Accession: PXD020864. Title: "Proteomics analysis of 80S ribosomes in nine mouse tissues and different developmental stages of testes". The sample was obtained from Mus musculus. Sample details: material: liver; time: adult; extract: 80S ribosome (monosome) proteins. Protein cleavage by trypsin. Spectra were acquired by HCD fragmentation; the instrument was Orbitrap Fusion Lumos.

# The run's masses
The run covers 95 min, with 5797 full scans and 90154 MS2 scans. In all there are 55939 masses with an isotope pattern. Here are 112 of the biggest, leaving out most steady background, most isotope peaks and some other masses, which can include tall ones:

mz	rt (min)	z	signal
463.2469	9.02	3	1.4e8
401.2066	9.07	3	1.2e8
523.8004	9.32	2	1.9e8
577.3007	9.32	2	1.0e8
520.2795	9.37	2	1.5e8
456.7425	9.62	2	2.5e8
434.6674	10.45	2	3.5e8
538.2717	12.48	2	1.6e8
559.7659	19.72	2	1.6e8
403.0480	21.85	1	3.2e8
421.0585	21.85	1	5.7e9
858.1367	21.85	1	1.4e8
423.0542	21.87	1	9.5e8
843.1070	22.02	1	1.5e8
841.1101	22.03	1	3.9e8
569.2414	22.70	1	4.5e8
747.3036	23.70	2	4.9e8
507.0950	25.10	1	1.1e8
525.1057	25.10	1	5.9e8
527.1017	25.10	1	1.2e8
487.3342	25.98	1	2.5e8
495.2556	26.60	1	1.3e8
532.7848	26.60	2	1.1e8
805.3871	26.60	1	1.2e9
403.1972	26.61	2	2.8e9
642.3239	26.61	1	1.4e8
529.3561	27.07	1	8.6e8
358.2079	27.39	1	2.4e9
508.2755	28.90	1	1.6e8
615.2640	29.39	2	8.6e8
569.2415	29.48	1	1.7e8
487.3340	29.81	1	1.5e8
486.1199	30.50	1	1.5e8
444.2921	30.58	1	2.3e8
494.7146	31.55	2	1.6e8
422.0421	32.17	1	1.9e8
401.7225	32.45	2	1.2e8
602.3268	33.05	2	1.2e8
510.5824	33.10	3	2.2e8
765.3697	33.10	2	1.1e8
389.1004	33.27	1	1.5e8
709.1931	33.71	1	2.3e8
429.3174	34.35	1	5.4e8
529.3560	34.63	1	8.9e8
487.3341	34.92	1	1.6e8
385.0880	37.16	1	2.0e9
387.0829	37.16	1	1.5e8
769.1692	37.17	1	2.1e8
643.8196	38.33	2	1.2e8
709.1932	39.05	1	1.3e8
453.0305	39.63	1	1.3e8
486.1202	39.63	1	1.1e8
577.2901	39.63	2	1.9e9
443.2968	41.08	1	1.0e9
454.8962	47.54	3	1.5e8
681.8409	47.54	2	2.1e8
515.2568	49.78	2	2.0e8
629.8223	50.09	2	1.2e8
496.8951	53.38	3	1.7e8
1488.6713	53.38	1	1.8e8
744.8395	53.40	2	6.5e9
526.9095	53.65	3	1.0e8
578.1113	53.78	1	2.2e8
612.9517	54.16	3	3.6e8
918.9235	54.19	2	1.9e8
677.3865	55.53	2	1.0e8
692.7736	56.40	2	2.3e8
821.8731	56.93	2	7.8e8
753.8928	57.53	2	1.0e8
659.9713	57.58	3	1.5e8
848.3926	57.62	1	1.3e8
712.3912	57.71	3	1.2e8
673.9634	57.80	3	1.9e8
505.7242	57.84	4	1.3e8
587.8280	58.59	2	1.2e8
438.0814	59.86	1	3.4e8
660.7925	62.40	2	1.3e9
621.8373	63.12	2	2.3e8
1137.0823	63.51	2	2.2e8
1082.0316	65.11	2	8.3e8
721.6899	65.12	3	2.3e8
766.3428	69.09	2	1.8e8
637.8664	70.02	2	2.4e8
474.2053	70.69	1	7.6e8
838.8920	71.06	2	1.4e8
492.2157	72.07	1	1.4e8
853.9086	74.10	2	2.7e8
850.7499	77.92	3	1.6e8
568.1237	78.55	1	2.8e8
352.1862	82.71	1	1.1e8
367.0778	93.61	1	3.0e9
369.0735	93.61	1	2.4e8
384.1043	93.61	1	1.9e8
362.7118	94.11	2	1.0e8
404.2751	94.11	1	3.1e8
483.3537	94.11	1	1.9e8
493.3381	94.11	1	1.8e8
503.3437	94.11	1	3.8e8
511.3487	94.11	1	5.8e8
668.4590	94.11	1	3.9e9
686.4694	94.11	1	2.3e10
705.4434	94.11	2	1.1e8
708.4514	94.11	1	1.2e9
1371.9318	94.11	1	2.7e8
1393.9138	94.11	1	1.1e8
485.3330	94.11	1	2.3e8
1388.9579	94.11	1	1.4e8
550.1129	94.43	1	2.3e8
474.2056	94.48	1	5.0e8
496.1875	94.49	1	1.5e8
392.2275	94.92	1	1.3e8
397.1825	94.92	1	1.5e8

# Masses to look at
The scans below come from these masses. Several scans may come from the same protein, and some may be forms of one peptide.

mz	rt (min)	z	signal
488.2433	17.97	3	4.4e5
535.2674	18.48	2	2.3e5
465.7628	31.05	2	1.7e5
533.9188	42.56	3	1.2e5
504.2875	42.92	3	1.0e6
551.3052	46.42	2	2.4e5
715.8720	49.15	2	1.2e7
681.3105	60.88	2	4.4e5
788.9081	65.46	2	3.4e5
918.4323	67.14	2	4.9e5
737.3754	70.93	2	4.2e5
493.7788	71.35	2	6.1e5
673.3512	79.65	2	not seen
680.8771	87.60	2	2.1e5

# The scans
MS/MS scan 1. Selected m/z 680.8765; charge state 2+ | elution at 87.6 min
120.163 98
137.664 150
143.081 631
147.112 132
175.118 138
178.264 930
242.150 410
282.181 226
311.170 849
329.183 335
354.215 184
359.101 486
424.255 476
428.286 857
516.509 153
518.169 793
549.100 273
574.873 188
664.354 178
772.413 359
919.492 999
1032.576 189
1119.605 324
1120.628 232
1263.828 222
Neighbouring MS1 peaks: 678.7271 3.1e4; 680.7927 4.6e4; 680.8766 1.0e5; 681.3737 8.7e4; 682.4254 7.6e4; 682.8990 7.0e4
Match: [+43.0058]-VVSLFSEQPLAK
Confidence in the match: probable, 85%
Competing matches: none
Source protein: Small ribosomal subunit protein mS33 (Mrps33, Q9D2R8)
Ions assigned: y1 +K (147.112), y4 +PLA (428.286), y7 +SEQ (772.413), y8 +F (919.492), y9 +L (1032.576), y10 +S (1119.605), b1 +[+43.0058]-V (143.081), b2 +V (242.150), b3 +S (329.183), b3-H2O (311.170), b4-H2O (424.255), internal PLA (282.181)

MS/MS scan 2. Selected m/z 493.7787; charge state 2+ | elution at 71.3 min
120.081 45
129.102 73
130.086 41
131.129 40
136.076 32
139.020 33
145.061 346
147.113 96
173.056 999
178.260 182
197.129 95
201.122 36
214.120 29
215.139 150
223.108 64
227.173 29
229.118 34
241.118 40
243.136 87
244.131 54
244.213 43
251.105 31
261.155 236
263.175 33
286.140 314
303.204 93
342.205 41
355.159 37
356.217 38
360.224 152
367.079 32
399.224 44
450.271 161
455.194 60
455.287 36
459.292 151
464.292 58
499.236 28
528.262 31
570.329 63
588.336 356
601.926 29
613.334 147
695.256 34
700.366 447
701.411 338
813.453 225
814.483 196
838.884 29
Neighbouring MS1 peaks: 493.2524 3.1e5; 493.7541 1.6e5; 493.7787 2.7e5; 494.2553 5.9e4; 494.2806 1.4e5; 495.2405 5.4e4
Match: [+43.0058]-ELLEVVNK
Confidence in the match: probable, 90%
Competing matches: none
Source protein: S-adenosylmethionine synthase isoform type-1 (Mat1a, Q91X83)
Ions assigned: y1 +K (147.113), y2 +N (261.155), y3 +V (360.224), y4 +V (459.292), y5 +E (588.336), b1 +[+43.0058]-E (173.056), b2 +L (286.140), b3 +L (399.224), b4 +E (528.262), y1-H2O (129.102), y1-NH3 (130.086), y2-NH3 (244.131), y5-H2O (570.329), y6-H2O++ (342.205), a1 (145.061), internal EV-CO (201.122), internal VN (214.120), internal LE-CO (215.139), internal LL (227.173), internal EV (229.118), internal LE (243.136), internal LLE (356.217), internal LLEV (455.287)

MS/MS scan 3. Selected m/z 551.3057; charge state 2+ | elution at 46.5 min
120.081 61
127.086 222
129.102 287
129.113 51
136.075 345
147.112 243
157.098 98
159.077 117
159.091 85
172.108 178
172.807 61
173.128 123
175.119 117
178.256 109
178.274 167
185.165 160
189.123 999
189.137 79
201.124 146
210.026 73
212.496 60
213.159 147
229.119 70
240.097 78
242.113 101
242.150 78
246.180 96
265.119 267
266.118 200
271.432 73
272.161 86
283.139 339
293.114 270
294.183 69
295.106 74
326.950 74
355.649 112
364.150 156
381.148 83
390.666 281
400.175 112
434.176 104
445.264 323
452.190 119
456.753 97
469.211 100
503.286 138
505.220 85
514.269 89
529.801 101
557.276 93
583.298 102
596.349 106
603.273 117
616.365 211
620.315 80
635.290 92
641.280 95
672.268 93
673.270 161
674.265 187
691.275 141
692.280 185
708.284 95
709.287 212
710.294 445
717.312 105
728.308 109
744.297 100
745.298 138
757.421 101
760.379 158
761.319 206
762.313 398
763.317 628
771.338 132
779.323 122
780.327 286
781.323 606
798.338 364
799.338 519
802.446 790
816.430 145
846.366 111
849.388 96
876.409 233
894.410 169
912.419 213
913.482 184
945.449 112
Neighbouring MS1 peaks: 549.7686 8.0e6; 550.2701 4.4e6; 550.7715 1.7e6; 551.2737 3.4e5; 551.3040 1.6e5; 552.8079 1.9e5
Match: unknown

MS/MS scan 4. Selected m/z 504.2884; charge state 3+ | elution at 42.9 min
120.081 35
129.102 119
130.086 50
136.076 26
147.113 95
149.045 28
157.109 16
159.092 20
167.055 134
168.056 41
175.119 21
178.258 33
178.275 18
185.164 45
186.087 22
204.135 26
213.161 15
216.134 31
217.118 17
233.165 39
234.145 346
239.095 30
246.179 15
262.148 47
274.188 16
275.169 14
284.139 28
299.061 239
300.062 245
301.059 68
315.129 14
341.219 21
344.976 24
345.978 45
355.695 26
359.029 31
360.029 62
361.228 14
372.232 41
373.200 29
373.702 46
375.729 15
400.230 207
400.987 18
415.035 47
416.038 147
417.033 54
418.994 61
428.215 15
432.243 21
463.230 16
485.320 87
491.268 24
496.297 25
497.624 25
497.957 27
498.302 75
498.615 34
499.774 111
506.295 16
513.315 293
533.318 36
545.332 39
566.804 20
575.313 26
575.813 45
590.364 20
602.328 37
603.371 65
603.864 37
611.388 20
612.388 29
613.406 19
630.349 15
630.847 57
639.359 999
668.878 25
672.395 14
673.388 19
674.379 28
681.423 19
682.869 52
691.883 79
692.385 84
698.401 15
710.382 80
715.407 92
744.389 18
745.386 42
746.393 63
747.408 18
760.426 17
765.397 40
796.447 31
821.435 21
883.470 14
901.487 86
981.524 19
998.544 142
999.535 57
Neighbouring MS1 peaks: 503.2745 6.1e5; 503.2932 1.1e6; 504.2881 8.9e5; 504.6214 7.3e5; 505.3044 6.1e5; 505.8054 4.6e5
Match: RSGVLPWLRPDSK
Confidence in the match: confident, 99%
Competing matches: none
Source protein: S-adenosylmethionine synthase isoform type-1 (Mat1a, Q91X83)
Ions assigned: y1 +K (147.113), y2 +S (234.145), y5 +RPD (602.328), y6 +L (715.407), y7 +W (901.487), y8 +P (998.544), y8++ (499.774), b4 (400.230), b5 +L (513.315), b7 +PW (796.447), b9++ +LR (533.318), b11++ +PD (639.359), b12++ +S (682.869), y1-H2O (129.102), y1-NH3 (130.086), y2-H2O (216.134), y2-NH3 (217.118), y4-H2O (428.215), y7-H2O (883.470), y8-NH3 (981.524), y12-H2O++ (668.878), b3-NH3 (284.139), b11-H2O++ (630.349), b11-NH3++ (630.847), a4 (372.232), a5 (485.320), precursor-NH3+++ (498.615), internal VL-CO (185.164), internal VL (213.161), immonium W (159.092)
Likely interfering peptide: ANEFLEVGK, charge 2, m/z 503.76; its peaks: b2 (186.087), y2 (204.135), b3 (315.129), y4 (432.243), y5 (545.332), y7 (821.435)

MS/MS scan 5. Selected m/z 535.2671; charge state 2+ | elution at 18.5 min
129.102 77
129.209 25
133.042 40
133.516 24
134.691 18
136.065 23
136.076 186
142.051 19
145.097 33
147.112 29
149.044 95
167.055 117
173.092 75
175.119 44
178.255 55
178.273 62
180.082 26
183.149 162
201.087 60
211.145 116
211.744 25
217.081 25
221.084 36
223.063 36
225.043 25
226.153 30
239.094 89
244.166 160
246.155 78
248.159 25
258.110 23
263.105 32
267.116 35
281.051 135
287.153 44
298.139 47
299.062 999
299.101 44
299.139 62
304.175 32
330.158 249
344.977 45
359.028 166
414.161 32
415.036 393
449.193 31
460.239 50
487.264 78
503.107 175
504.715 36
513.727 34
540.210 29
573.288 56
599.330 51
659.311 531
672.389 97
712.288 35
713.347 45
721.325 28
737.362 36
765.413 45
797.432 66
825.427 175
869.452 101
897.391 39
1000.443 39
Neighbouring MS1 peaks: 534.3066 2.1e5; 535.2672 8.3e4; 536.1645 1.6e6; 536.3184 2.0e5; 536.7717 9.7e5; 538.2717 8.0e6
Match: AEPLPGGSDAR
Confidence in the match: probable, 95%
Competing matches: none
Source protein: RIKEN cDNA 1110065P20 gene (1110065P20Rik, V9GXF1)
Ions assigned: y1 +R (175.119), y2 +A (246.155), y7 (659.311), y7++ (330.158), y9 +PL (869.452), b2 +AE (201.087), b3 +P (298.139), a2 (173.092), internal PGGSD (414.161)

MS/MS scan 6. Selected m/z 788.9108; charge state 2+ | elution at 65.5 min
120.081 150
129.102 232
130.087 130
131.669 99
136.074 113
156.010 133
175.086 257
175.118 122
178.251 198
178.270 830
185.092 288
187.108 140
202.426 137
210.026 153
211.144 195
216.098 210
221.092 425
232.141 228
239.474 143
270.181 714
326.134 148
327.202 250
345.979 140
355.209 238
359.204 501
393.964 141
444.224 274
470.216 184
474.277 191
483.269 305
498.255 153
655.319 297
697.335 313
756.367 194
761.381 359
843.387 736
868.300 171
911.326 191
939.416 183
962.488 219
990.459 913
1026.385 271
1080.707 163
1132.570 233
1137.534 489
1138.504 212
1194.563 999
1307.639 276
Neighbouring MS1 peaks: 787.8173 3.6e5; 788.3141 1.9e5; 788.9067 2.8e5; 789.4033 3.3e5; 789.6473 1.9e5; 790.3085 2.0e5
Match: LGVLGFFSTGDQHAK
Confidence in the match: confident, 99%
Competing matches: none
Source protein: Pyrethroid hydrolase Ces2e (Ces2e, Q8BK48)
Ions assigned: y3 +HAK (355.209), y4 +Q (483.269), y6 +GD (655.319), y7 +T (756.367), y8 +S (843.387), y9 +F (990.459), y10 +F (1137.534), y11 +G (1194.563), y12 +L (1307.639), b3 +LGV (270.181), y1-H2O (129.102), y1-NH3 (130.087), internal GVLG (327.202), immonium F (120.081)

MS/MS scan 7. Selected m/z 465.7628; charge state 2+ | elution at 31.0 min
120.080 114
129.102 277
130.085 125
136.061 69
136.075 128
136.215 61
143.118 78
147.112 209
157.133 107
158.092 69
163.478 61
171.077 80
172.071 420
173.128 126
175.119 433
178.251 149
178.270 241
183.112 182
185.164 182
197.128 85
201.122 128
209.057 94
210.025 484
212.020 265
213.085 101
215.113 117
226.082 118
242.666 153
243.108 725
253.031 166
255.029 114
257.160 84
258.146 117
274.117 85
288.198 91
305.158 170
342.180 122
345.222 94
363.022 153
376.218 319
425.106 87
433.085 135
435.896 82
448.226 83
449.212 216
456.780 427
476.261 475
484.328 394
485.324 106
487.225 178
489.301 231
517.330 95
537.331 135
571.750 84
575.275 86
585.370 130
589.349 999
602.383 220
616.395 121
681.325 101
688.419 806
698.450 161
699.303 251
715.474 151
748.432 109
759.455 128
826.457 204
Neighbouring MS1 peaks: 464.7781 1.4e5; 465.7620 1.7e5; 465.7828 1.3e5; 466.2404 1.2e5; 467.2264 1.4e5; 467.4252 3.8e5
Match: NGAVIMAVR
Confidence in the match: confident, 99%
Competing matches: none
Source protein: Peroxiredoxin-like 2A (Prxl2a, Q9CYH2)
Ions assigned: y1 +R (175.119), y3 +AV (345.222), y4 +M (476.261), y5 +I (589.349), y6 +V (688.419), y7 +A (759.455), b2 +NG (172.071), b3 +A (243.108), b4 +V (342.180), y1-NH3 (158.092), y2-NH3 (257.160), b3-NH3 (226.082), a3 (215.113)

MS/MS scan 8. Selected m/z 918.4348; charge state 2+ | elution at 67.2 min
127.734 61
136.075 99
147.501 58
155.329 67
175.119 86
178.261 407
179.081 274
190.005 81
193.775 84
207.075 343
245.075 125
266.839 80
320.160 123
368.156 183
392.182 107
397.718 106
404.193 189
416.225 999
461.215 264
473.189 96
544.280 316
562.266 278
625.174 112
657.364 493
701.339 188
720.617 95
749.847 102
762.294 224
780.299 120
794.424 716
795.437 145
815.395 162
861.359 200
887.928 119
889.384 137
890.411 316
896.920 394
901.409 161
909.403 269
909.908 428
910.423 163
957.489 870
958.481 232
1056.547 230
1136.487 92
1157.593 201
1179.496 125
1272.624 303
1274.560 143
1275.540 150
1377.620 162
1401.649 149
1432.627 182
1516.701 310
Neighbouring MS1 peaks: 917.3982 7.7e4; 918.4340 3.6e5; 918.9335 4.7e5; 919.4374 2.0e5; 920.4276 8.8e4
Match: [+43.0058]-YLDEDTVYHLQPSGR
Confidence in the match: probable, 85%
Competing matches: none
Source protein: S-adenosylmethionine synthase isoform type-1 (Mat1a, Q91X83)
Ions assigned: y1 +R (175.119), y4 +PSG (416.225), y5 +Q (544.280), y6 +L (657.364), y7 +H (794.424), y7++ (397.718), y8 +Y (957.489), y9 +V (1056.547), y10 +T (1157.593), y11 +D (1272.624), y12 +E (1401.649), y12++ (701.339), y13 +D (1516.701), y14++ +L (815.395), b1 +[+43.0058]-Y (207.075), b2 +L (320.160), b6 (780.299), b9 +VYH (1179.496), y13-H2O++ (749.847), b6-H2O (762.294), b7-H2O (861.359), b10-H2O (1274.560), a1 (179.081), precursor-NH3++ (909.908), internal DE (245.075), internal LDED (473.189), immonium Y (136.075)

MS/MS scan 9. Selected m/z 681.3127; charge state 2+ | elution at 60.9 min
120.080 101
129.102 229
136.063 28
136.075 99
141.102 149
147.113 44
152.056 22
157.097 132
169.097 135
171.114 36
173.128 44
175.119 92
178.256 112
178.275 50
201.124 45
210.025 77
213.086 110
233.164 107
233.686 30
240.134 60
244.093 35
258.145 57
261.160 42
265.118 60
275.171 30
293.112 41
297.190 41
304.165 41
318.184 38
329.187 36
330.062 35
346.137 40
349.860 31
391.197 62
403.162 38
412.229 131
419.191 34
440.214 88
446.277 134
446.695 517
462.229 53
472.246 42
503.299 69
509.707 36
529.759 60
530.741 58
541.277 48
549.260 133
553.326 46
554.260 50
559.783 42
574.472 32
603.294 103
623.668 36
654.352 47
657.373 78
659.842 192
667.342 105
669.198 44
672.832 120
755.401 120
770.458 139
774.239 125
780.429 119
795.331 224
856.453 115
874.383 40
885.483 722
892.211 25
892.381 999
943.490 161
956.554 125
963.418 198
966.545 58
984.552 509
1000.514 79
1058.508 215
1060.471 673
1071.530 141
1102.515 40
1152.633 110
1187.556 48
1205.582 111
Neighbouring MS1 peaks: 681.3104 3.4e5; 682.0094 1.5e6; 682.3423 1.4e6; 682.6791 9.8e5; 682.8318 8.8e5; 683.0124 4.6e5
Match: not identified
Several fragments fit a peptide of similar m/z: KGFIGPGIDVPAPDMSTGER, charge 3, m/z 682.01; its peaks: y1 (175.119), b4 (446.277), y4 (462.229), b5 (503.299), y5 (549.260), b7 (657.373), b8 (770.458), y7 (795.331), b9 (885.483), y8 (892.381), y9 (963.418), b10 (984.552), y10 (1060.471)

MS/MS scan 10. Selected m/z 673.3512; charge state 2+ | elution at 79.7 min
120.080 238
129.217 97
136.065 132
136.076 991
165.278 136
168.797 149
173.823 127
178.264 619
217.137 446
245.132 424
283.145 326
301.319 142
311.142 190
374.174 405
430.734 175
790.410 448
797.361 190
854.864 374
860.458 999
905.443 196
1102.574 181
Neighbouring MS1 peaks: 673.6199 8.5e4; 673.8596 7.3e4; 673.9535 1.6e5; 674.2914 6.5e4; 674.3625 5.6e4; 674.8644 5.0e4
Match: no confident match

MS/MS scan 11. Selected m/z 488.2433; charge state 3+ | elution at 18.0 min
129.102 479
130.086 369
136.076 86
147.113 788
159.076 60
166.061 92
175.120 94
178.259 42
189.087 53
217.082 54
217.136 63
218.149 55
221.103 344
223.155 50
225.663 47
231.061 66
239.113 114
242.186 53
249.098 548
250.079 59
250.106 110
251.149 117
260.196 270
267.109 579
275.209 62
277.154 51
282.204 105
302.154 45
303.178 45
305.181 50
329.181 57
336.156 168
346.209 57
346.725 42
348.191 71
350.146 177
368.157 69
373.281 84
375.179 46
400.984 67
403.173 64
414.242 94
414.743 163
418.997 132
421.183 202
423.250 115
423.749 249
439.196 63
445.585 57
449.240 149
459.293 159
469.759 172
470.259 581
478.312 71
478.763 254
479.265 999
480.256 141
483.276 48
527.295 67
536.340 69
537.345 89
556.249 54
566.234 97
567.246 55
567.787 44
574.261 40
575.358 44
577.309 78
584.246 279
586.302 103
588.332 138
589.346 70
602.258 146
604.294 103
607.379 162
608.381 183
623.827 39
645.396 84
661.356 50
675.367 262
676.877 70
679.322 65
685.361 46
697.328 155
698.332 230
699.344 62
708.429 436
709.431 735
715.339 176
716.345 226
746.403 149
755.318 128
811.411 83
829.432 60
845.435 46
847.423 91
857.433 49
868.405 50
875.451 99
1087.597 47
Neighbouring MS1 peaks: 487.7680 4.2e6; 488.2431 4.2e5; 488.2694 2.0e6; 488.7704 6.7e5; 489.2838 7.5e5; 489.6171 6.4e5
Match: DTIKHIGYDDSAK
Confidence in the match: probable, 90%
Competing matches: none
Source protein: S-adenosylmethionine synthase isoform type-1 (Mat1a, Q91X83)
Ions assigned: y1 +K (147.113), y2 +A (218.149), y3 +S (305.181), y7 (755.318), y8 +I (868.405), y11++ +IKH (623.827), b2 +DT (217.082), y1-H2O (129.102), y1-NH3 (130.086), b5-H2O (577.309), a2 (189.087), immonium Y (136.076)
Likely interfering peptide: EHTAYLIK, charge 2, m/z 487.77; its peaks: y2 (260.196), b2 (267.109), b3 (368.157), y3 (373.281), b4 (439.196), y4 (536.340), b5 (602.258), y5 (607.379), y6 (708.429), b6 (715.339)

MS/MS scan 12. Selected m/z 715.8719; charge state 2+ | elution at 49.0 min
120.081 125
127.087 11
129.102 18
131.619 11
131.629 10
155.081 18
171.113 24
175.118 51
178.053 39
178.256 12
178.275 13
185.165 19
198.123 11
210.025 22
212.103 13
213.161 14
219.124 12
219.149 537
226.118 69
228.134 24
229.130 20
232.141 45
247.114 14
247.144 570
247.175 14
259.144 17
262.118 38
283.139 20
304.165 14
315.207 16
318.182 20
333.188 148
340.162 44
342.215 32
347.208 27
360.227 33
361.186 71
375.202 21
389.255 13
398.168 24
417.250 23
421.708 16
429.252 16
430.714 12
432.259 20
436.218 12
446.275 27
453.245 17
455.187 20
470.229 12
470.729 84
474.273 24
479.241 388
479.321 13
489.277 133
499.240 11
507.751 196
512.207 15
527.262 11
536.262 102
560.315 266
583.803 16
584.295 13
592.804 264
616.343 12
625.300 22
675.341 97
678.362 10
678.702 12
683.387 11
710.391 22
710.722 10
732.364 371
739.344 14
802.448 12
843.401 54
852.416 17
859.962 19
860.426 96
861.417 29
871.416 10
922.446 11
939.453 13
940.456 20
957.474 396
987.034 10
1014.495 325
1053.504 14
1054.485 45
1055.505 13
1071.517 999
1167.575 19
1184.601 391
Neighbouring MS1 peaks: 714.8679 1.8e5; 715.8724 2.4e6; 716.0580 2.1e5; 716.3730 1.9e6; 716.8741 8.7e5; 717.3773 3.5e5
Match: FVIGGPQGDAGVTGR
Confidence in the match: confident, 99%
Competing matches: none
Source protein: S-adenosylmethionine synthase isoform type-1 (Mat1a, Q91X83)
Ions assigned: y1 +R (175.118), y2 +G (232.141), y3 +T (333.188), y4 +V (432.259), y5 +G (489.277), y6 +A (560.315), y7 +D (675.341), y8 +G (732.364), y9 +Q (860.426), y9++ (430.714), y10 +P (957.474), y10++ (479.241), y11 +G (1014.495), y11++ (507.751), y12 +G (1071.517), y12++ (536.262), y13 +I (1184.601), y13++ (592.804), b2 +FV (247.144), b3 +I (360.227), b4 +G (417.250), b5 +G (474.273), y9-NH3 (843.401), y9-H2O++ (421.708), y10-NH3 (940.456), y10-NH3++ (470.729), y11-NH3++ (499.240), y12-H2O (1053.504), y12-NH3 (1054.485), y12-H2O++ (527.262), y13-NH3 (1167.575), y13-H2O++ (583.803), y13-NH3++ (584.295), b3-H2O (342.215), a2 (219.149), a4 (389.255), a5 (446.275), internal GP-CO (127.087), internal GP (155.081), internal IG (171.113), internal VI-CO (185.165), internal PQ-CO (198.123), internal GGP (212.103), internal VI (213.161), internal PQ (226.118), internal IGG (228.134), internal GPQ (283.139), internal GGPQ (340.162), internal PQGD (398.168), immonium F (120.081)

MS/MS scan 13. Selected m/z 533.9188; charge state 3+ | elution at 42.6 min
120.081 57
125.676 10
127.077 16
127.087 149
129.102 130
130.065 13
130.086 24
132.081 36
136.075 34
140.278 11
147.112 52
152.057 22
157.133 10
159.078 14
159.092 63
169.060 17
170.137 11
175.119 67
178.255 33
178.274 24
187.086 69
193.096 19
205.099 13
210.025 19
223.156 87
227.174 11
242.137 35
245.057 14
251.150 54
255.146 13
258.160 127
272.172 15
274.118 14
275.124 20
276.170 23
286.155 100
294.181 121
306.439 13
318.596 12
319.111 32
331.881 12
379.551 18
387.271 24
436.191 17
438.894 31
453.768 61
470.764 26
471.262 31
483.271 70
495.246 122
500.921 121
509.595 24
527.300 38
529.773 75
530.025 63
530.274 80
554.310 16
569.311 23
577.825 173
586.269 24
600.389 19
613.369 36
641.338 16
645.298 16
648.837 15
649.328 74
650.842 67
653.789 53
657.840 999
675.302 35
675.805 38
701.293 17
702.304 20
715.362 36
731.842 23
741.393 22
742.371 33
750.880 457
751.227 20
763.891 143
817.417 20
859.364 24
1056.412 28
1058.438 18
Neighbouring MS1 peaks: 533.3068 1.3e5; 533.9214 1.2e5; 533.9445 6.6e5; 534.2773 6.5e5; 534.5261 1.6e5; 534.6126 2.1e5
Match: HIGYDDSAKGFDFK
Confidence in the match: probable, 90%
Competing matches: none
Source protein: S-adenosylmethionine synthase isoform type-1 (Mat1a, Q91X83)
Ions assigned: y1 +K (147.112), y2 +F (294.181), y6 (741.393), y12++ (675.302), y13++ +I (731.842), b2 +HI (251.150), b5 +GYD (586.269), b6 +D (701.293), b8 +SA (859.364), b12++ (653.789), y1-H2O (129.102), y1-NH3 (130.086), y2-H2O (276.170), a2 (223.156), immonium F (120.081), immonium Y (136.075), y12++ 13C (675.805)

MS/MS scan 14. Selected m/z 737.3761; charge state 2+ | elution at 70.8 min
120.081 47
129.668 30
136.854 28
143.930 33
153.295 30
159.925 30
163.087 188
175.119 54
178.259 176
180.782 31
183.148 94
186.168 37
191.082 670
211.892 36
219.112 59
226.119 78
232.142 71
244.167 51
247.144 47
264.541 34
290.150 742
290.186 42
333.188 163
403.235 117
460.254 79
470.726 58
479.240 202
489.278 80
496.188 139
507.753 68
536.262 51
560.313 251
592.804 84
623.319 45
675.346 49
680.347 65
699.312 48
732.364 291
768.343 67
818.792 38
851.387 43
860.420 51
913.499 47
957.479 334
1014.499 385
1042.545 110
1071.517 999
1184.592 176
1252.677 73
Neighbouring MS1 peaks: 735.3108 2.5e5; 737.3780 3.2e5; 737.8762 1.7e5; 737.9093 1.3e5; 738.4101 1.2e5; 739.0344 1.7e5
Relative to scan 12, this peptide measures about 43.01 Da heavier. Recurring here: scan 12's y10, y10++, y11, y11++, y12, y12++, y13 and y13++. Moved by the same mass: that scan's b2 to 290.150, b3 to 403.235, b4 to 460.254.
Match: [+43.0058]-FVIGGPQGDAGVTGR
Confidence in the match: probable, 85%
Competing matches: none
Source protein: S-adenosylmethionine synthase isoform type-1 (Mat1a, Q91X83)
Ions assigned: y1 +R (175.119), y2 +G (232.142), y3 +T (333.188), y5 +GV (489.278), y6 +A (560.313), y7 +D (675.346), y8 +G (732.364), y9 +Q (860.420), y10 +P (957.479), y10++ (479.240), y11 +G (1014.499), y11++ (507.753), y12 +G (1071.517), y12++ (536.262), y13 +I (1184.592), y13++ (592.804), b1 +[+43.0058]-F (191.082), b2 +V (290.150), b3 +I (403.235), b4 +G (460.254), y10-NH3++ (470.726), a1 (163.087), internal PQ (226.119), immonium F (120.081)

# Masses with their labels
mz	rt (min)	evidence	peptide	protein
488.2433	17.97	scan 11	DTIKHIGYDDSAK	Mat1a
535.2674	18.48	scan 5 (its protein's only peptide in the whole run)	AEPLPGGSDAR	RIKEN cDNA 1110065P20 gene (V9GXF1) (rests on one peptide)
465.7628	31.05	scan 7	NGAVIMAVR	Prxl2a
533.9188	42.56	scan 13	HIGYDDSAKGFDFK	Mat1a
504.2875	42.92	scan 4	RSGVLPWLRPDSK	Mat1a
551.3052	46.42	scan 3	not assigned	-
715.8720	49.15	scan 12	FVIGGPQGDAGVTGR	Mat1a
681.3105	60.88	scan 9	not assigned	-
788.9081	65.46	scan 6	LGVLGFFSTGDQHAK	Ces2e
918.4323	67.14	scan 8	[+43.0058]-YLDEDTVYHLQPSGR	Mat1a
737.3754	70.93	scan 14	[+43.0058]-FVIGGPQGDAGVTGR	Mat1a
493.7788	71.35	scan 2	[+43.0058]-ELLEVVNK	Mat1a
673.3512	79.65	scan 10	not assigned	-
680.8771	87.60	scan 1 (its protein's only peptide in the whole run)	[+43.0058]-VVSLFSEQPLAK	Mrps33 (rests on one peptide)

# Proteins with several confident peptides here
- Scans 2, 4, 8, 11, 12, 13 and 14: 6 peptides of S-adenosylmethionine synthase isoform type-1 (Mat1a, Q91X83). These scans cover residues 86-103, 170-182, 236-265 and 345-352 of its 396 residues.